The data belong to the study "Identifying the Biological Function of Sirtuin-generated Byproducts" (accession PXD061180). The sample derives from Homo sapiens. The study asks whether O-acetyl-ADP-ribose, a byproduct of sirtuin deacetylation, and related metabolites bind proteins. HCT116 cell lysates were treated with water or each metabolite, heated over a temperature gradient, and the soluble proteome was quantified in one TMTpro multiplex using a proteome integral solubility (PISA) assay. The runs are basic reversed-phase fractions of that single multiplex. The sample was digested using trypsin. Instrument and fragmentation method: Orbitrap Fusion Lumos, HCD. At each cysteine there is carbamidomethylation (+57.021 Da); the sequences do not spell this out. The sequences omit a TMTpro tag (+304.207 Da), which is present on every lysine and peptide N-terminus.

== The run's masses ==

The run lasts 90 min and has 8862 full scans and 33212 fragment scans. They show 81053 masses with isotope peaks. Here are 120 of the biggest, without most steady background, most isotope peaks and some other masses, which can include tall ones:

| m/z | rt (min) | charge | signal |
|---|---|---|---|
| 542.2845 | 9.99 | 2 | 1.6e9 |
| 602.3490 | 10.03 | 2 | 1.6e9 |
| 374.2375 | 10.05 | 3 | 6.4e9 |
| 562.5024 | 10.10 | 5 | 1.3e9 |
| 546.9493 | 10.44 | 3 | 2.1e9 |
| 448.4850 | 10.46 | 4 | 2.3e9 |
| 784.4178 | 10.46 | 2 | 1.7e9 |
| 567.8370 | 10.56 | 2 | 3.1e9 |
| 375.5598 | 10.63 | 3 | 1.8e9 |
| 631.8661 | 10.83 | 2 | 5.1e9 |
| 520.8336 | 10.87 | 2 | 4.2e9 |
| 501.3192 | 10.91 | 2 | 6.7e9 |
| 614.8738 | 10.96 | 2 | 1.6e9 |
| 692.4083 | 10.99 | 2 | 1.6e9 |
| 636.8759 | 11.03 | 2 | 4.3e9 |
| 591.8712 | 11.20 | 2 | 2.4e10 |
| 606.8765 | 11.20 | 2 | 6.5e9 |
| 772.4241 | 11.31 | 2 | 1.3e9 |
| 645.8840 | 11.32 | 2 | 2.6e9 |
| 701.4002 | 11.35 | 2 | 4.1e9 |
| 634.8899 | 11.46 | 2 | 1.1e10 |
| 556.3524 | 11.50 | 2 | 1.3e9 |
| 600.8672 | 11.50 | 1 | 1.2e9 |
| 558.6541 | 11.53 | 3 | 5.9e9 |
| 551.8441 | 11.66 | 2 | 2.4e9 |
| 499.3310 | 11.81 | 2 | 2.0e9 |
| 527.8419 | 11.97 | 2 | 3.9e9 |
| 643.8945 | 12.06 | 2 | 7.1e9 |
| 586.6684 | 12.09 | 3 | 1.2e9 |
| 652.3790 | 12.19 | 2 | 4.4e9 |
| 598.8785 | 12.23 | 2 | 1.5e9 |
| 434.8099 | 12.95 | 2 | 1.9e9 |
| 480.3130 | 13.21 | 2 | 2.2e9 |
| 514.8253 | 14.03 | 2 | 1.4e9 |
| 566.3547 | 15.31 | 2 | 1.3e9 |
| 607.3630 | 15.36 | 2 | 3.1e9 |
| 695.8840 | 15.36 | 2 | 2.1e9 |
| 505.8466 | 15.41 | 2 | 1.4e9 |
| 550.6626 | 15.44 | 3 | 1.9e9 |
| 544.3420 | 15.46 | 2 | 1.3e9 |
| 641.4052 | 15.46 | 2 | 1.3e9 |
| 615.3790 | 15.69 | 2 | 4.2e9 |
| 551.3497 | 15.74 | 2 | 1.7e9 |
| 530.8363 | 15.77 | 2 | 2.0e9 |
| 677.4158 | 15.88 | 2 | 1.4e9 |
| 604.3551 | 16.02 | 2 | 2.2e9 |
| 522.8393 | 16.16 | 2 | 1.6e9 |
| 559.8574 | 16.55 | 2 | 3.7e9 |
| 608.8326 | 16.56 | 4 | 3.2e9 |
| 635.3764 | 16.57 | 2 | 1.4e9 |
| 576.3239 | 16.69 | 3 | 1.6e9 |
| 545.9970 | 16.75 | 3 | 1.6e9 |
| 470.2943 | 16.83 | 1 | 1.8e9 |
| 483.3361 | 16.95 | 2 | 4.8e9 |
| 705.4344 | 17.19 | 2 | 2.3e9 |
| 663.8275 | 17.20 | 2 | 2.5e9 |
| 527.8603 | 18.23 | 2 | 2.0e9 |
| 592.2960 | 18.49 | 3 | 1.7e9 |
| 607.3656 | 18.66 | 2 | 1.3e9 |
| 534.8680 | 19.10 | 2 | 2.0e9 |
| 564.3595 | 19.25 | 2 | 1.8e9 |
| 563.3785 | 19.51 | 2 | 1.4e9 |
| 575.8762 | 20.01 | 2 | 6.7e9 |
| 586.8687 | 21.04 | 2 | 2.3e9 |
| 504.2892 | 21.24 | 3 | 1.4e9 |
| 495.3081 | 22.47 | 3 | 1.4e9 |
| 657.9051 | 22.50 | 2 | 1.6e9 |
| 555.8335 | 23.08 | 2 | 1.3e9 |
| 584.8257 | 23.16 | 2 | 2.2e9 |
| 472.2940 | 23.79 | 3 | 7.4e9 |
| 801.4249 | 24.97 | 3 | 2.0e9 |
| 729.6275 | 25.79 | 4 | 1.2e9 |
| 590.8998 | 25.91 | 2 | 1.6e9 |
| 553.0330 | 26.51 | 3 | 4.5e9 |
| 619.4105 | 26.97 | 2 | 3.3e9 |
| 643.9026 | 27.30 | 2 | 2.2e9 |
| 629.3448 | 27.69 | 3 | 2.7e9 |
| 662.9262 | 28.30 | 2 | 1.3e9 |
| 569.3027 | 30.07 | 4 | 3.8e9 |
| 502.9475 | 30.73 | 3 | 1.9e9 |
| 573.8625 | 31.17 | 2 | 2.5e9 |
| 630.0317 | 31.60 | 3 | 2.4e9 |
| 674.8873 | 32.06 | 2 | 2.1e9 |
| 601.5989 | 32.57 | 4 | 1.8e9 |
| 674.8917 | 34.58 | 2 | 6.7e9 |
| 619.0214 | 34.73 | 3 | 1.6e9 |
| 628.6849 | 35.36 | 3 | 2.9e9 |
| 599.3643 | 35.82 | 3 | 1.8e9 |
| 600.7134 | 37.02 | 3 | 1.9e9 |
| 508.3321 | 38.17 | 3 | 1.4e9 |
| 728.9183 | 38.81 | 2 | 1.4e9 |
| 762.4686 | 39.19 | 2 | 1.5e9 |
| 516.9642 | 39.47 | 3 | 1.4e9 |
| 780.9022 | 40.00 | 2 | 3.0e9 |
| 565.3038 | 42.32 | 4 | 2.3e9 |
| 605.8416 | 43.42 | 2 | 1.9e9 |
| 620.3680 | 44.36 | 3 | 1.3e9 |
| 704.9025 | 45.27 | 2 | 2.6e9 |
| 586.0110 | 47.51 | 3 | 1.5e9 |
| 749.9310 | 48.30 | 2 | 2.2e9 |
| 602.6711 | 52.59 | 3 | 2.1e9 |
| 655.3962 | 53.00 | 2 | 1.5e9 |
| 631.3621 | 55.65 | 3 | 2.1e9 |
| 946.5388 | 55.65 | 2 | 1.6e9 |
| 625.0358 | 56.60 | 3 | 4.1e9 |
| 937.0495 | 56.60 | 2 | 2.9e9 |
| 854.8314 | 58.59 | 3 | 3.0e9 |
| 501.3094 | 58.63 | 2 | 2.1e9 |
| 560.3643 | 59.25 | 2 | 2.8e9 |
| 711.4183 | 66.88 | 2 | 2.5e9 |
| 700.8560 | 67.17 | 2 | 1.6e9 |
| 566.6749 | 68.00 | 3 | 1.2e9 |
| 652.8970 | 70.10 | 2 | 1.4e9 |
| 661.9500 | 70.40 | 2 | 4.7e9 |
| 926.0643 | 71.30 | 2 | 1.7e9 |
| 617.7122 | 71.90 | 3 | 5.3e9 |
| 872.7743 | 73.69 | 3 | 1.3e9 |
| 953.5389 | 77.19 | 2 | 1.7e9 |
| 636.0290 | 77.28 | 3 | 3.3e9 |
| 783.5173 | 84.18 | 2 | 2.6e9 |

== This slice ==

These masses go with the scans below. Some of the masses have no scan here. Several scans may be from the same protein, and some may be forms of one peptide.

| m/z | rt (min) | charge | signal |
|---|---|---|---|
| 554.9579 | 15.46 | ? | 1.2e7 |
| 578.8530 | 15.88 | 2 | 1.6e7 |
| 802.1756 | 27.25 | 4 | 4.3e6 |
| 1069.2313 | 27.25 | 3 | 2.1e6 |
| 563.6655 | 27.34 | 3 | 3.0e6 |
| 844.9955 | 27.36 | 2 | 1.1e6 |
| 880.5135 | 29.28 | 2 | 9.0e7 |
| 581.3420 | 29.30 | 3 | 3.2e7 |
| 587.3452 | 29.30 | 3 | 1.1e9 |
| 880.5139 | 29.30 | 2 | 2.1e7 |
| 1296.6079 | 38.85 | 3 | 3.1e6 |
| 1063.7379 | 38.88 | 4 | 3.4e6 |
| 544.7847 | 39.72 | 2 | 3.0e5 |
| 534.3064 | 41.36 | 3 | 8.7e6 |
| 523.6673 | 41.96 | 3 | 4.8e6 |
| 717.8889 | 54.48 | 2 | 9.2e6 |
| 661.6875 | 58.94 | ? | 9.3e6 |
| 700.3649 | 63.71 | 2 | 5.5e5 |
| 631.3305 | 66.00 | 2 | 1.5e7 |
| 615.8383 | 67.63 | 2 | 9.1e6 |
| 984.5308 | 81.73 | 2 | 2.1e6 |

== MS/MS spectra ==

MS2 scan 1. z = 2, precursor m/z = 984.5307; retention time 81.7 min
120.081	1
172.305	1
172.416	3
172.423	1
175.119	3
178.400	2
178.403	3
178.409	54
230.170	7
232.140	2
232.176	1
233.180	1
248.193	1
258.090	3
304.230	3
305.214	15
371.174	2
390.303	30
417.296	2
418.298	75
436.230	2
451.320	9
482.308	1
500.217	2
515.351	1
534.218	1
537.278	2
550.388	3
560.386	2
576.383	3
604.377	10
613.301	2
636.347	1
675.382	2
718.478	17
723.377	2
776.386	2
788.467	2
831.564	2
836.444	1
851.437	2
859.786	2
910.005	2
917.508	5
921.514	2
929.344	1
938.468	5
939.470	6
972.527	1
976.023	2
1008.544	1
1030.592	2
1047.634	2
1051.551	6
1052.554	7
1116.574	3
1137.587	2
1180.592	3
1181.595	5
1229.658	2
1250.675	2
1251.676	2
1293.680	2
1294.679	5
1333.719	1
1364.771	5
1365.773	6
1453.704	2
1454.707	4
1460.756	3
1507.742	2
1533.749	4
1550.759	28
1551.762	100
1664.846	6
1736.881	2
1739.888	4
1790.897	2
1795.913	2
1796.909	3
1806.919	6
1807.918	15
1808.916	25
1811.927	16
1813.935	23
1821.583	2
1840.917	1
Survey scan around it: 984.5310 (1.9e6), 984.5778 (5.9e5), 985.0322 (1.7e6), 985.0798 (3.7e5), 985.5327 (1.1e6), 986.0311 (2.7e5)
Possible peptides:
1) LPCLEISQSVTGFGR (very high, 99%)
Protein: DNA polymerase delta catalytic subunit (POLD1, P28340)
Peak identities: b1 = 418.298; a1 = 390.303; y14 = 1550.759; whole tag = 305.214; y10 isotope = 1052.554; y10 = 1051.551; y9 isotope = 939.470; y9 = 938.468; b5 = 917.508; y11 = 1180.592; y1 = 175.119; y5 = 537.278; int. PCL = 371.174; int. PCLE = 500.217; b3 = 675.382; b6 = 1030.592; y12 = 1293.680; parent-NH3++ = 976.023; y2 = 232.140; y8 = 851.437; y4 = 436.230; y7 = 723.377; b4 = 788.467; int. PCLEI = 613.301; y13 = 1453.704; imm(F) = 120.081; y6 = 636.347; b2 = 515.351

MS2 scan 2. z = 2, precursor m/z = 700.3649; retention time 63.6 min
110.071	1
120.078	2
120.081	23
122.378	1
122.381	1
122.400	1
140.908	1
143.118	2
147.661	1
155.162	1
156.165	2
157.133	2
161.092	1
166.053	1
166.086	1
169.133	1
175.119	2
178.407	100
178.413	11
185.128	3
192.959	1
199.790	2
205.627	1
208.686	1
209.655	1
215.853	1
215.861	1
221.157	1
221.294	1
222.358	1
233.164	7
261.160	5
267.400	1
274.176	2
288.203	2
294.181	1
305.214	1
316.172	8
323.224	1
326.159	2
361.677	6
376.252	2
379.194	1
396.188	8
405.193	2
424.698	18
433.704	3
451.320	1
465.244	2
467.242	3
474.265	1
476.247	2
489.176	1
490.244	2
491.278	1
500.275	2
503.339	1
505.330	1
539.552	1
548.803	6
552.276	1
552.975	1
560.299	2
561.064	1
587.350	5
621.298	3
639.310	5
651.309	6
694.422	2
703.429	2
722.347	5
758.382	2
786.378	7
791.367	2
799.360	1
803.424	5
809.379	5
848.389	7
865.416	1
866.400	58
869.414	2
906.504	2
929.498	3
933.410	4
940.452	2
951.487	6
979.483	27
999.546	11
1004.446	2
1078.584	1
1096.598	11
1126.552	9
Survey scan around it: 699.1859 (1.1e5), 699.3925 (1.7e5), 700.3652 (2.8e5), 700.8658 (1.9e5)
Possible peptides:
1) ADCASGIFLAA (very high, 99%)
Protein: AP-1 complex subunit gamma-1 (AP1G1, O43747)
Peak identities: b6 = 866.400; b7 = 979.483; imm(F) = 120.081; b8 = 1126.552; b6-H2O = 848.389; b3 = 651.309; a7 = 951.487; b4 = 722.347; b5 = 809.379; b5-H2O = 791.367; b1 = 376.252; y3 = 274.176; whole tag = 305.214; b2 = 491.278; y2 = 161.092

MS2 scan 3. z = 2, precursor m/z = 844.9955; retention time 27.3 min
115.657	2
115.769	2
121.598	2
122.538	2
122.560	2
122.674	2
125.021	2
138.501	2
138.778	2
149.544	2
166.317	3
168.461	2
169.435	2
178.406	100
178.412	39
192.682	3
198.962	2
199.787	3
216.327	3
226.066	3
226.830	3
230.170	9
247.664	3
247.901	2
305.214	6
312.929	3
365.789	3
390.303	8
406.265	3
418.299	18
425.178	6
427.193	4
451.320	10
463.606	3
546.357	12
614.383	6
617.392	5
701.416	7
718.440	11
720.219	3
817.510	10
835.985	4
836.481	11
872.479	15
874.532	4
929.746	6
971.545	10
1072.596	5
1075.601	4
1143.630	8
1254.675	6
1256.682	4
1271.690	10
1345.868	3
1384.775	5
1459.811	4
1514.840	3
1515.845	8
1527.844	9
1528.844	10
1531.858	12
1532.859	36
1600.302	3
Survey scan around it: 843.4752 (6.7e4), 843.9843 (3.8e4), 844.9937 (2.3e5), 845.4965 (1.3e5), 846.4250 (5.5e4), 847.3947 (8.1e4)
Possible peptides:
1) LQATVGNSYK (very high, 99%)
Protein: Lysosome-associated membrane glycoprotein 1 (LAMP1, P11279)
Peak identities: b1 = 418.299; y5 = 872.479; b2 = 546.357; b4 = 718.440; parent-NH3++ = 836.481; b5 = 817.510; y9 = 1271.690; y1 = 451.320; y6 = 971.545; y8 = 1143.630; a1 = 390.303; y3 = 701.416; y2 = 614.383; y9-NH3 = 1254.675; whole tag = 305.214; y7 = 1072.596; b3 = 617.392; b8 = 1075.601; parent-H2O++ = 835.985; b6 = 874.532

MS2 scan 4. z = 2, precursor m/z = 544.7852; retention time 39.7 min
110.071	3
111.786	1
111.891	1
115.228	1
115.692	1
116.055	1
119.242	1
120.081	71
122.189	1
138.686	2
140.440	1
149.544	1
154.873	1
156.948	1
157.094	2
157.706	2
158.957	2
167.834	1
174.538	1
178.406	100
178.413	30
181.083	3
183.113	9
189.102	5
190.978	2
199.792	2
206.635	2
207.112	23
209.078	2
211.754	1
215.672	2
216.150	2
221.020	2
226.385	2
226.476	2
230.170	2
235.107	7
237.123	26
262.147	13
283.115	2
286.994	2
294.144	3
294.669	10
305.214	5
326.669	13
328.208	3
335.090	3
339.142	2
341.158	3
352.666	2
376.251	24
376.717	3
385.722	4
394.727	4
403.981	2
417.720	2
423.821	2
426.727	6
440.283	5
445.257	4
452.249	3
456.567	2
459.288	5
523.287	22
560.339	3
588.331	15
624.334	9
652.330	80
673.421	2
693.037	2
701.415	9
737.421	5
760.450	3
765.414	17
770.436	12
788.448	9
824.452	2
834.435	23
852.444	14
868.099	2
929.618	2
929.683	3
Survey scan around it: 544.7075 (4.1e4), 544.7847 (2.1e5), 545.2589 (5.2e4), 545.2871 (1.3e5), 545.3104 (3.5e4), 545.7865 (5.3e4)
Possible peptides:
1) AM[Oxidation]ELSFA (high, 95%)
Protein: AP-1 complex subunit gamma-1 (AP1G1, O43747)
Peak identities: b3 = 652.330; imm(F) = 120.081; y2 = 237.123; b1 = 376.251; b5-H2O = 834.435; int. SF-CO = 207.112; b2 = 523.287; b4 = 765.414; b3-CH4SO = 588.331; b5 = 852.444; b4-CH4SO = 701.415; a3 = 624.334; b5-CH4SO = 788.448; int. SF = 235.107; whole tag = 305.214; a4 = 737.421; b2-CH4SO = 459.288; a5 = 824.452

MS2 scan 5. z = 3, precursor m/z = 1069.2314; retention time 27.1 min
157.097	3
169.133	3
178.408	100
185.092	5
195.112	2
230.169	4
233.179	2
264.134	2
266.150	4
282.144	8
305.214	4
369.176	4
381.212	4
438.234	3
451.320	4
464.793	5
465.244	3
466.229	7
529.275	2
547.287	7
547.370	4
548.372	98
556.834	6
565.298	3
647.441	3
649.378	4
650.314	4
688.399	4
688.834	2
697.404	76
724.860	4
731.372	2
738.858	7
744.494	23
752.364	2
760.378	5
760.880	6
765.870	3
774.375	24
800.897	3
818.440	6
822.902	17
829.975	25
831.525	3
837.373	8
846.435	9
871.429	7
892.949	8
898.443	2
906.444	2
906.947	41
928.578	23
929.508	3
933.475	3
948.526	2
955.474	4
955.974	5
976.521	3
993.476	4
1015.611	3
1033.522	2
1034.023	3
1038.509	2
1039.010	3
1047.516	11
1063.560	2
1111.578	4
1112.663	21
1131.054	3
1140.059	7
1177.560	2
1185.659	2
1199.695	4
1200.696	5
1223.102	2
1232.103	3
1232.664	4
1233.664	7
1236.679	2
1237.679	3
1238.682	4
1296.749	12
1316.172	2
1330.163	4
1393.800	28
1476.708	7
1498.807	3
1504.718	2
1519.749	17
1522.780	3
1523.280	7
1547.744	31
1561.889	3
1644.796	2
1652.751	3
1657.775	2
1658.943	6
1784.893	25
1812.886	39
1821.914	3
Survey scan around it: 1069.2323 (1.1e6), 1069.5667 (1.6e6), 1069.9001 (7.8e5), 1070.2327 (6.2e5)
Possible peptides:
1) CEQDRPSPTTAPPAPPSPSPSPVPK (very high, 99%)
Protein: Lysosome-associated membrane glycoprotein 1 (LAMP1, P11279)
Peak identities: y2 = 548.372; y11++ = 697.404; b14++ = 906.947; b14 = 1812.886; b11 = 1547.744; y11 = 1393.800; a14 = 1784.893; y14++ = 829.975; b11++ = 774.375; y4 = 744.494; y6 = 928.578; y8 = 1112.663; a11 = 1519.749; b12++ = 822.902; y10 = 1296.749; b17++ = 1047.516; b4 = 837.373; int. PSP = 282.144; int. PPSPS = 466.229; b13++ = 871.429; int. PPAPPS = 547.287; y22-H2O++ = 1233.664; b10++ = 738.858; b10 = 1476.708; y8++ = 556.834; y14 = 1658.943; b15++ isotope = 955.974; y6++ = 464.793; y9 isotope = 1200.696; int. PS = 185.092; y1 = 451.320; y9 = 1199.695; int. APP = 266.150; int. PSPV = 381.212; b5 = 993.476; whole tag = 305.214; b15++ = 955.474; int. PSPS = 369.176; y11-H2O++ = 688.399; y5 = 831.525; b17-NH3++ = 1039.010; y7 = 1015.611; y13 = 1561.889; y3 = 647.441; b19-NH3++ = 1131.054; int. PTTAPP = 565.298; b1 = 465.244; int. PS-CO = 157.097; int. PP = 195.112; b17-H2O++ = 1038.509; int. PSP-H2O = 264.134; b12 = 1644.796; b7 = 1177.560; parent-NH3+++ = 1063.560

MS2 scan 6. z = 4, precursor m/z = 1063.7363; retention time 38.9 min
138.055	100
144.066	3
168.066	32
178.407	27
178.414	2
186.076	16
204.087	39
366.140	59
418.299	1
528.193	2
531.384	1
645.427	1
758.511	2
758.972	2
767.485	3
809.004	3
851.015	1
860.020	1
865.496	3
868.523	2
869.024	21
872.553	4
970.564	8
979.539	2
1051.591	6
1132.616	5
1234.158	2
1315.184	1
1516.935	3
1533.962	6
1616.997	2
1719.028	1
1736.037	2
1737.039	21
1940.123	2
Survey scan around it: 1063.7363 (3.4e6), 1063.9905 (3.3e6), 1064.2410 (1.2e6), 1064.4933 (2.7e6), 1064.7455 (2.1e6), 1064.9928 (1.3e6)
Possible peptides:
1) LLNINPN[Glycan:HexNAc7Hex8]K (high, 90%)
Protein: Lysosome-associated membrane glycoprotein 1 (LAMP1, P11279)
Peak identities: HexNAc fragment = 138.055; HexHexNAc = 366.140; HexNAc = 204.087; HexNAc-2H2O = 168.066; Y1 = 1737.039; Y1++ = 869.024; HexNAc-H2O = 186.076; Y2++ = 970.564; Y0 = 1533.962; Y3++ = 1051.591; Y4++ = 1132.616; b5 = 872.553; HexNAc fragment = 144.066; Y0++ = 767.485; Hex2HexNAc = 528.193; b4 = 758.511; Y2 = 1940.123; b3 = 645.427; b1 = 418.299; b2 = 531.384

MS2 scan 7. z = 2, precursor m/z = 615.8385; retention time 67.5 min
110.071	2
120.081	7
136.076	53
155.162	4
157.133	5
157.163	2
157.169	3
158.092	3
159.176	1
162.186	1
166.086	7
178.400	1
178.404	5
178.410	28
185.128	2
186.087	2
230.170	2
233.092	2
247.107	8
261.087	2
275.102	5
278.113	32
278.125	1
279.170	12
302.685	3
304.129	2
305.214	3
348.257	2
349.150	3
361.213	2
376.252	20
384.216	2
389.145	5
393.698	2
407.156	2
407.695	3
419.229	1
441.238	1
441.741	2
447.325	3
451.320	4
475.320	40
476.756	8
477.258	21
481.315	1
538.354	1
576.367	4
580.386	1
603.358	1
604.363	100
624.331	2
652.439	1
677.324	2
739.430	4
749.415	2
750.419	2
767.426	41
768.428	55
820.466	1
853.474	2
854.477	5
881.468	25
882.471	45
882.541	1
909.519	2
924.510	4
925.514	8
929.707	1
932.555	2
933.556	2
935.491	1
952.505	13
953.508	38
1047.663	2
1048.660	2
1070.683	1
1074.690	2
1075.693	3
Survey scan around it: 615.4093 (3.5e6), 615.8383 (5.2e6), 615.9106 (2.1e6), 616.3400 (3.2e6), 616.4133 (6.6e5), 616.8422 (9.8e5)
Possible peptides:
1) AVEYNALF (very high, 99%)
Protein: AP-1 complex subunit gamma-1 (AP1G1, O43747)
Peak identities: b3 = 604.363; imm(Y) = 136.076; b4 = 767.426; b2 = 475.320; int. YN = 278.113; b5 = 881.468; b1 = 376.252; b6 = 952.505; y2 = 279.170; imm(F) = 120.081; y1 = 166.086; int. AL-CO = 157.133; int. EYN-H2O = 389.145; a3 = 576.367; a4 = 739.430; a6 = 924.510; a2 = 447.325; int. NA-CO = 158.092; whole tag = 305.214; int. YNA = 349.150; a5 = 853.474; a1 = 348.257; b4-H2O = 749.415; int. NA = 186.087; int. AL = 185.128; int. EYN = 407.156

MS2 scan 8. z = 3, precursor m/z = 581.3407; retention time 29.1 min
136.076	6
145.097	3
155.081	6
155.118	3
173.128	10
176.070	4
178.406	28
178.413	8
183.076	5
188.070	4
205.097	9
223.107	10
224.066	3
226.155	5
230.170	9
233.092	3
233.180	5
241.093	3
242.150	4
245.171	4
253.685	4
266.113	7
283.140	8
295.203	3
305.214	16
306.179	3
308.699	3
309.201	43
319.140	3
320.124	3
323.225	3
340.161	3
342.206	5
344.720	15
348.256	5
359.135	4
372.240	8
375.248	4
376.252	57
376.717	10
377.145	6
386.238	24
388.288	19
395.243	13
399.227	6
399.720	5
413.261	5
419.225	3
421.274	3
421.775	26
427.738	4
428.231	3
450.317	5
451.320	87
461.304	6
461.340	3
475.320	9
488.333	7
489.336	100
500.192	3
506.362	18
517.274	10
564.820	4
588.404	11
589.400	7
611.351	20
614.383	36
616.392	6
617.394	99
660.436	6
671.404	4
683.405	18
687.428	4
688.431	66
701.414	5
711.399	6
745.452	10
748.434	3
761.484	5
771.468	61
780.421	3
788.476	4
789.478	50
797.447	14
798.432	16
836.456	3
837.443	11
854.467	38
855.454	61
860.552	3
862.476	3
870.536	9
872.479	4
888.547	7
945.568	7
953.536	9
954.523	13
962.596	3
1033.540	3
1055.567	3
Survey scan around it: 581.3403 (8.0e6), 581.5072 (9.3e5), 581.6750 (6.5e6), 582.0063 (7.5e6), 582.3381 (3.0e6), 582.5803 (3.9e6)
Possible peptides:
1) ALQATVGNS[Dehydrated]YK (high, 90%)
Protein: Lysosome-associated membrane glycoprotein 1 (LAMP1, P11279)
Peak identities: b2 = 489.336; b3 = 617.394; y1 = 451.320; b4 = 688.431; b5-H2O = 771.468; b1 = 376.252; b5 = 789.478; y5 = 854.467; y2 = 614.383; y3 = 683.405; whole tag = 305.214; y4 = 797.447; y5-NH3 = 837.443; int. S[Dehydrated]Y-CO = 205.097; b6-H2O = 870.536; y6 = 953.536; b7 = 945.568; a3 = 589.400; b6 = 888.547; y4++ = 399.227; a4 = 660.436; imm(Y) = 136.076; a5 = 761.484; y3++ = 342.206; a1 = 348.256; y5++ = 427.738; int. LQ = 242.150; b4-NH3 = 671.404; int. GNS[Dehydrated] = 241.093; y5-NH3++ = 419.225; int. S[Dehydrated]Y = 233.092; int. VGNS[Dehydrated] = 340.161; y4-NH3 = 780.421; a6 = 860.552; a2 = 461.340; y5-H2O = 836.456

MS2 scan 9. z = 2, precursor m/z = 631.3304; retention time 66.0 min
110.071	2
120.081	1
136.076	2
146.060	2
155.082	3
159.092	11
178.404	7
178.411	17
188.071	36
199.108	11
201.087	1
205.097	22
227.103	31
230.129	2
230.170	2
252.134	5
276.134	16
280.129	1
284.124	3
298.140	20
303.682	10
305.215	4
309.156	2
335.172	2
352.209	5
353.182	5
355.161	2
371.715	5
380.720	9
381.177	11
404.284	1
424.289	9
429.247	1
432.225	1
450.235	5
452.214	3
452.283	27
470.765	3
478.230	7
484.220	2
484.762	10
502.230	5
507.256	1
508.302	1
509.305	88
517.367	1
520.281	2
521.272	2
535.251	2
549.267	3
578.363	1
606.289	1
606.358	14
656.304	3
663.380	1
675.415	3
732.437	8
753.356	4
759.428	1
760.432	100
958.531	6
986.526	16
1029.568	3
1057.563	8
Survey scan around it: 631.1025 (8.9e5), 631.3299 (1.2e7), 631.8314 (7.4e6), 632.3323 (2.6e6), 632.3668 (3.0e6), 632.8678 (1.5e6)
Possible peptides:
1) FGPPGPEAW (very high, 99%)
Protein: DNA polymerase delta catalytic subunit (POLD1, P28340)
Peak identities: b5 = 760.432; b2 = 509.305; int. PE = 227.103; b1 = 452.283; y1 = 205.097; int. PEA = 298.140; y2 = 276.134; b7 = 986.526; b3 = 606.358; imm(W) = 159.092; int. PGPE = 381.177; int. PE-CO = 199.108; a1 = 424.289; b8 = 1057.563; a5 = 732.437; int. PPGPE = 478.230; a7 = 958.531; y4 = 502.230; int. GPP = 252.134; whole tag = 305.215; y7 = 753.356; int. PPGPEA = 549.267; int. PGPEA = 452.214; int. GPE = 284.124; y6 = 656.304; a8 = 1029.568; int. GP = 155.082; y4-H2O = 484.220; int. GPEA = 355.161; int. GPPG = 309.156; a3 = 578.363; imm(F) = 120.081; int. EA = 201.087; int. PEA-H2O = 280.129

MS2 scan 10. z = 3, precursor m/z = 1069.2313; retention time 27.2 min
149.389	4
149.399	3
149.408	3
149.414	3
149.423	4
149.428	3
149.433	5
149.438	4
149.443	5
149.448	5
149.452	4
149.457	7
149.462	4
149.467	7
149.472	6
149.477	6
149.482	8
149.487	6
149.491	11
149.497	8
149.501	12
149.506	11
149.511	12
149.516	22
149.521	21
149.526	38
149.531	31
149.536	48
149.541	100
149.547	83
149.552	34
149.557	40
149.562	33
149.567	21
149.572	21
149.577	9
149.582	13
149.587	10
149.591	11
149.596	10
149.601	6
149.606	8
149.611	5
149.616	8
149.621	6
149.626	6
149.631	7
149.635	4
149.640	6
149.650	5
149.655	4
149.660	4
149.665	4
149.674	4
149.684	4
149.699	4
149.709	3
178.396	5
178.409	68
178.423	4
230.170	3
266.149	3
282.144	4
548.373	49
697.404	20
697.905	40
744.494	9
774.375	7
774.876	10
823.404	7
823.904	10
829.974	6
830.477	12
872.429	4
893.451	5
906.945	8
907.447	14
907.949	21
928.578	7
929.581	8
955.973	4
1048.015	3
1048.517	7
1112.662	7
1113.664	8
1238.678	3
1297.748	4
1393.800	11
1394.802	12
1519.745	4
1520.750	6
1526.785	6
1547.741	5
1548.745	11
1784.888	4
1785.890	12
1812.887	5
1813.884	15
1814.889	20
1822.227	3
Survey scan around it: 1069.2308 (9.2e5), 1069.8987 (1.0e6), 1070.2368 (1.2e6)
Same precursor as scan 5 and at about the same time. Recurring here: scan 5's b14++, y2, y4, y6, y8, y11, y11++ and y14++.
Possible peptides:
1) CEQDRPSPTTAPPAPPSPSPSPVPK (high, 90%)
Protein: Lysosome-associated membrane glycoprotein 1 (LAMP1, P11279)
Peak identities: y2 = 548.373; b14++ 2nd isotope = 907.949; y11++ = 697.404; b14++ isotope = 907.447; y11 isotope = 1394.802; y14++ isotope = 830.477; y11 = 1393.800; b11++ isotope = 774.876; y4 = 744.494; b14++ = 906.945; y8 isotope = 1113.664; y6 isotope = 929.581; y6 = 928.578; y8 = 1112.662; b11++ = 774.375; a11 isotope = 1520.750; y14++ = 829.974; b11 = 1547.741; b14 = 1812.887; a11 = 1519.745; a14 = 1784.888

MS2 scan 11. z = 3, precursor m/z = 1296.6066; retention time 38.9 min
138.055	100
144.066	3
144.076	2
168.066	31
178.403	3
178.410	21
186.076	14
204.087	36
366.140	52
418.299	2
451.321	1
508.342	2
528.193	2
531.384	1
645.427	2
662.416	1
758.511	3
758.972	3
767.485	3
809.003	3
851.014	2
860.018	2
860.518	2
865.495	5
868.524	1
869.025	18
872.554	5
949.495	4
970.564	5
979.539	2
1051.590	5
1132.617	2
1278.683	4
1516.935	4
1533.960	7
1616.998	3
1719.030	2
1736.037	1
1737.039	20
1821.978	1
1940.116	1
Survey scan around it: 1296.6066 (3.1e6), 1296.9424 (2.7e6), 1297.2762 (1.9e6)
Possible peptides:
1) LLNINPN[Glycan:HexNAc6Hex7]K picked at isotope +1 (high, 90%)
Protein: Lysosome-associated membrane glycoprotein 1 (LAMP1, P11279)
Peak identities: HexNAc fragment = 138.055; HexHexNAc = 366.140; HexNAc = 204.087; HexNAc-2H2O = 168.066; Y1 = 1737.039; Y1++ = 869.025; HexNAc-H2O = 186.076; Y0 = 1533.960; Y2++ = 970.564; b5 = 872.554; Y3++ = 1051.590; Y0++ = 767.485; HexNAc fragment = 144.066; b4 = 758.511; b3 = 645.427; Hex2HexNAc = 528.193; Y4++ = 1132.617; b1 = 418.299; y1 = 451.321; y3 = 662.416; b2 = 531.384; Y2 = 1940.116

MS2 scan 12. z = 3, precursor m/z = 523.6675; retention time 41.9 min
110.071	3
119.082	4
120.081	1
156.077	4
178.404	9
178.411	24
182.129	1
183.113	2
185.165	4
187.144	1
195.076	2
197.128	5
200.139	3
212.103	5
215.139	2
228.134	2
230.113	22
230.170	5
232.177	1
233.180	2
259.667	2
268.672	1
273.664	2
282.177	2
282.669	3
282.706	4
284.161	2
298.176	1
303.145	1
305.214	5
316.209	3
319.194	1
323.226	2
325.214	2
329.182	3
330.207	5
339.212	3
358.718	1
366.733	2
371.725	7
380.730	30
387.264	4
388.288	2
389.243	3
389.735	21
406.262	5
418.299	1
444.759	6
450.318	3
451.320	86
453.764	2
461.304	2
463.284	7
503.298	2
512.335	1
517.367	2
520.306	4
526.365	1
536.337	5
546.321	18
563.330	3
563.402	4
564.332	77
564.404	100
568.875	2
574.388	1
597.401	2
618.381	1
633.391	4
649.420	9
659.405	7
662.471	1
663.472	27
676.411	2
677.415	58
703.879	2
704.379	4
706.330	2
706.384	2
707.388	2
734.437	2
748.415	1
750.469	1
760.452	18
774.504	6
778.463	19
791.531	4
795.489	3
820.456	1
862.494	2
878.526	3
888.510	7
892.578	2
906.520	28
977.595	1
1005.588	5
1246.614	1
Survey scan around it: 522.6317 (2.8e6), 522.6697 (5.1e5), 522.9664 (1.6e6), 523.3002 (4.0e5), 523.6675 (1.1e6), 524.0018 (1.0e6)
Possible peptides:
1) TGTITQVIK (very high, 99%)
Protein: AP-1 complex subunit gamma-1 (AP1G1, O43747)
Peak identities: y2 = 564.404; y1 = 451.320; b3 = 564.332; b4 = 677.415; b6 = 906.520; y3 = 663.472; int. TQ = 230.113; b5 = 778.463; b5-H2O = 760.452; b3-H2O = 546.321; a4 = 649.420; b6-H2O = 888.510; b4-H2O = 659.405; b2 = 463.284; y4-NH3 = 774.504; int. TQ-H2O = 212.103; a3 = 536.337; b1 = 406.262; int. TI-H2O = 197.128; whole tag = 305.214; b7 = 1005.588; y4 = 791.531; y2++ = 282.706; a6 = 878.526; int. QV-CO = 200.139; int. TQV = 329.182; int. TI = 215.139; int. QV = 228.134; y5 = 892.578; a5 = 750.469; a7 = 977.595; int. TI-CO = 187.144

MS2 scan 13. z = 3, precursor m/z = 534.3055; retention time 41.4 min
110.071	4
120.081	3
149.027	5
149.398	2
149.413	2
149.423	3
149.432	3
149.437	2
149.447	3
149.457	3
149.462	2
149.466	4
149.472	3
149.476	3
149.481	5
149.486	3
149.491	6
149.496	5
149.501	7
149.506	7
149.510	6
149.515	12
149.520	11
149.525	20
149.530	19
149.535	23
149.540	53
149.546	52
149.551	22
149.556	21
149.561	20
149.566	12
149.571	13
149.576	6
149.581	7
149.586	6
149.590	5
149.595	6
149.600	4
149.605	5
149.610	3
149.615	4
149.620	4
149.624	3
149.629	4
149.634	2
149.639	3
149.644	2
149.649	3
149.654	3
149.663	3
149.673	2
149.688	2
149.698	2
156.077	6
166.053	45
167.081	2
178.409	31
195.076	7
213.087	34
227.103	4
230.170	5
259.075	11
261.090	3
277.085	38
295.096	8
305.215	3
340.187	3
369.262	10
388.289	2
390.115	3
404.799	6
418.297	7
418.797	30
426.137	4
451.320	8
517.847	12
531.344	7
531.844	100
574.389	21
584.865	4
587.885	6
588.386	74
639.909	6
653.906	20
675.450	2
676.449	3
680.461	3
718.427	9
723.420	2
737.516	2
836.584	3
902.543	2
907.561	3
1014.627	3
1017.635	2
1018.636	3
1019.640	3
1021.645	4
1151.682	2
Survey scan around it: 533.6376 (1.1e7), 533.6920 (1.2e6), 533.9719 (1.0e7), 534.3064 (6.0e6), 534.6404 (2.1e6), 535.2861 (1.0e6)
Possible peptides:
1) KVPELMEM[Oxidation] (high, 90%)
Protein: AP-1 complex subunit gamma-1 (AP1G1, O43747)
Peak identities: b4++ = 531.844; b5++ = 588.386; y1 = 166.053; y2-H2O = 277.085; b2++ = 418.797; b6++ = 653.906; b1++ = 369.262; b7++ = 718.427; y2 = 295.096; y3 = 426.137; whole tag = 305.215; int. PEL = 340.187; b2 = 836.584; b1 = 737.516

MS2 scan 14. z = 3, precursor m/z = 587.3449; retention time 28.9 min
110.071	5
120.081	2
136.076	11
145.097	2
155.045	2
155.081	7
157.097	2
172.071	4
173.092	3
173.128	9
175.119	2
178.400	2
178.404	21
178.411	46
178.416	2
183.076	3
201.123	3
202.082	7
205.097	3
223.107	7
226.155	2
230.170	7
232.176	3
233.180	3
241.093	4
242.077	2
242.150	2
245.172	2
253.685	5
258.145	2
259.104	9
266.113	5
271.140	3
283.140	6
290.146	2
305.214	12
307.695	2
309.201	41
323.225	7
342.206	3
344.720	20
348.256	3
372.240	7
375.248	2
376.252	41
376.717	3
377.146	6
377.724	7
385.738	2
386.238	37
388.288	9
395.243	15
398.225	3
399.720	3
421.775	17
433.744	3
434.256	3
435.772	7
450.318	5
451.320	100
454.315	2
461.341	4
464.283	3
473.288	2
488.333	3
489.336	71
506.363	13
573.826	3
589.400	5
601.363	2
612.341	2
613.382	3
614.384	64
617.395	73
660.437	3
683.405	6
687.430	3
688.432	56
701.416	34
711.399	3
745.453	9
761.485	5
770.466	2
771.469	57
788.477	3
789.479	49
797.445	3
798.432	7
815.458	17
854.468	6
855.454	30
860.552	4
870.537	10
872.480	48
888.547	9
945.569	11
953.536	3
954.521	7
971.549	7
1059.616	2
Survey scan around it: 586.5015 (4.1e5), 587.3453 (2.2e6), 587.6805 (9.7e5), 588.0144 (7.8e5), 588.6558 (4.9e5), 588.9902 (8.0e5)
Relative to scan 8, the neutral mass is about 18.01 Da heavier. The peaks in common include scan 8's b2, b3, b4, b5, b6, b7, y1 and y2. Moved by the same mass: scan 8's y3 to 701.416, y4 to 815.458, y5 to 872.480, y6 to 971.549.
Possible peptides:
1) ALQATVGNSYK (very high, 99%)
Protein: Lysosome-associated membrane glycoprotein 1 (LAMP1, P11279)
Peak identities: y1 = 451.320; b3 = 617.395; b2 = 489.336; y2 = 614.384; b5-H2O = 771.469; b4 = 688.432; b5 = 789.479; y5 = 872.480; b1 = 376.252; y3 = 701.416; y5-NH3 = 855.454; y4 = 815.458; whole tag = 305.214; b7 = 945.569; imm(Y) = 136.076; b6-H2O = 870.537; b6 = 888.547; int. TV-CO = 173.128; int. GNS = 259.104; int. AT-H2O = 155.081; int. NS = 202.082; y4-NH3 = 798.432; y6-NH3 = 954.521; y6 = 971.549; y5-H2O = 854.468; y3-H2O = 683.405; a3 = 589.400; a5 = 761.485; int. GN = 172.071; int. GNS-H2O = 241.093; a2 = 461.341; a6 = 860.552; y6-H2O = 953.536; a4 = 660.437; int. TV = 201.123; y3-H2O++ = 342.206; int. VGN = 271.140; y4-NH3++ = 399.720; a1 = 348.256; int. AT = 173.092; y4-H2O = 797.445; int. LQ = 242.150; int. VG = 157.097; int. TVG = 258.145; int. AT-CO = 145.097; y2++ = 307.695; b8 = 1059.616

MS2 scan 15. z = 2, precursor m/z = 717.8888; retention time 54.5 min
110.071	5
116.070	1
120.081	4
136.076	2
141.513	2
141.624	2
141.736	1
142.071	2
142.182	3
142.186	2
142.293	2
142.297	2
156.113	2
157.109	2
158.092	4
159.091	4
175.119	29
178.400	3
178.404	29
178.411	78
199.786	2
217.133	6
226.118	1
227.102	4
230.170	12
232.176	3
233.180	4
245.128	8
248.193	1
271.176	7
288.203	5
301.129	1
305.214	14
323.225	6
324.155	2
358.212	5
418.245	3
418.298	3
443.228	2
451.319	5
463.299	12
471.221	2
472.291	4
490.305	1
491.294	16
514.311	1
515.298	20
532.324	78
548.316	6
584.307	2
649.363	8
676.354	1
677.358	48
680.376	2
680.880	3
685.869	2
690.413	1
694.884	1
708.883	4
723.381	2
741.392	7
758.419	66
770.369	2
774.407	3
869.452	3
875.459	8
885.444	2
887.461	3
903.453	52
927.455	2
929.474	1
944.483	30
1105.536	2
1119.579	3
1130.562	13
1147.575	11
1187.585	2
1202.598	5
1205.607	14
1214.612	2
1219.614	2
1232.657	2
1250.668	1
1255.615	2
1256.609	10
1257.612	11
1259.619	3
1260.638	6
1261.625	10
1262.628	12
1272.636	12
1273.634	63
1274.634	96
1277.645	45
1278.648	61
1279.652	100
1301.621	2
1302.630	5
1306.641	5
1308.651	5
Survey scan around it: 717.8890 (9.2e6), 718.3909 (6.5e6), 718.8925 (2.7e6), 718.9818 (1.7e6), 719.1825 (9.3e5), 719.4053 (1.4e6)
Possible peptides:
1) WGEPEPFLR (very high, 99%)
Protein: DNA polymerase delta catalytic subunit (POLD1, P28340)
Peak identities: y4 = 532.324; y6 = 758.419; b5 = 903.453; b3 = 677.358; y8 = 944.483; y1 = 175.119; y4-NH3 = 515.298; b1 = 491.294; whole tag = 305.214; a1 = 463.299; b7 = 1147.575; a3 = 649.363; a5 = 875.459; y6-NH3 = 741.392; y2-NH3 = 271.176; b2 = 548.316; int. PFL = 358.212; y2 = 288.203; y1-NH3 = 158.092; parent-H2O++ = 708.883; imm(W) = 159.091; imm(F) = 120.081; y7 = 887.461; a7 = 1119.579; b4 = 774.407; y3-NH3 = 418.245; y7-H2O = 869.452; int. PEPFL = 584.307; b5-H2O = 885.444; int. PEPF = 471.221; y8-NH3 = 927.455; y1-H2O = 157.109; int. PEP = 324.155; y4-H2O = 514.311

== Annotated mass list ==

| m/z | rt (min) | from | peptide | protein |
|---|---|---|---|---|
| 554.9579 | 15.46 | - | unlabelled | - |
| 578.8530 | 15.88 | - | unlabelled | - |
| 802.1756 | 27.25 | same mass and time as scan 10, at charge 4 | CEQDRPSPTTAPPAPPSPSPSPVPK | LAMP1 |
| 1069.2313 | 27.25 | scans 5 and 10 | CEQDRPSPTTAPPAPPSPSPSPVPK | LAMP1 |
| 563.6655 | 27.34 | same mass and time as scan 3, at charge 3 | LQATVGNSYK | LAMP1 |
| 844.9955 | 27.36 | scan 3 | LQATVGNSYK | LAMP1 |
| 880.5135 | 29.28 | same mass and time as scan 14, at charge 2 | ALQATVGNSYK | LAMP1 |
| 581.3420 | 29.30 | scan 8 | ALQATVGNS[Dehydrated]YK | LAMP1 |
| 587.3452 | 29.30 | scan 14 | ALQATVGNSYK | LAMP1 |
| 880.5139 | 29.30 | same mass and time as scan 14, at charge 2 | ALQATVGNSYK | LAMP1 |
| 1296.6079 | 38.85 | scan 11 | LLNINPN[Glycan:HexNAc6Hex7]K picked at isotope +1 | LAMP1 |
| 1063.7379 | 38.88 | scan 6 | LLNINPN[Glycan:HexNAc7Hex8]K | LAMP1 |
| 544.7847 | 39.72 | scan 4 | AM[Oxidation]ELSFA | AP1G1 |
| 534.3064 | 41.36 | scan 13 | KVPELMEM[Oxidation] | AP1G1 |
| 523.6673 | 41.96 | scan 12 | TGTITQVIK | AP1G1 |
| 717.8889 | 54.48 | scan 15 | WGEPEPFLR | POLD1 |
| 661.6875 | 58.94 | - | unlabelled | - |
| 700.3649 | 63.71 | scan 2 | ADCASGIFLAA | AP1G1 |
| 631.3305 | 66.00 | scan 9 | FGPPGPEAW | POLD1 |
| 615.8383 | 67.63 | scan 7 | AVEYNALF | AP1G1 |
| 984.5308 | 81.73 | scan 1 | LPCLEISQSVTGFGR | POLD1 |

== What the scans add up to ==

- Scans 1, 9 and 15: 3 peptides of DNA polymerase delta catalytic subunit (POLD1, P28340). These scans cover residues 344-352, 711-725 and 1099-1107 of its 1107 residues.
- Scans 2, 4, 7, 12 and 13: 5 peptides of AP-1 complex subunit gamma-1 (AP1G1, O43747). These scans cover residues 167-174, 365-371, 398-408, 563-570 and 775-783 of its 822 residues.
- Scans 3, 5, 6, 8, 10, 11 and 14: 4 peptides of Lysosome-associated membrane glycoprotein 1 (LAMP1, P11279). These scans cover residues 191-215, 255-262 and 327-337 of its 417 residues.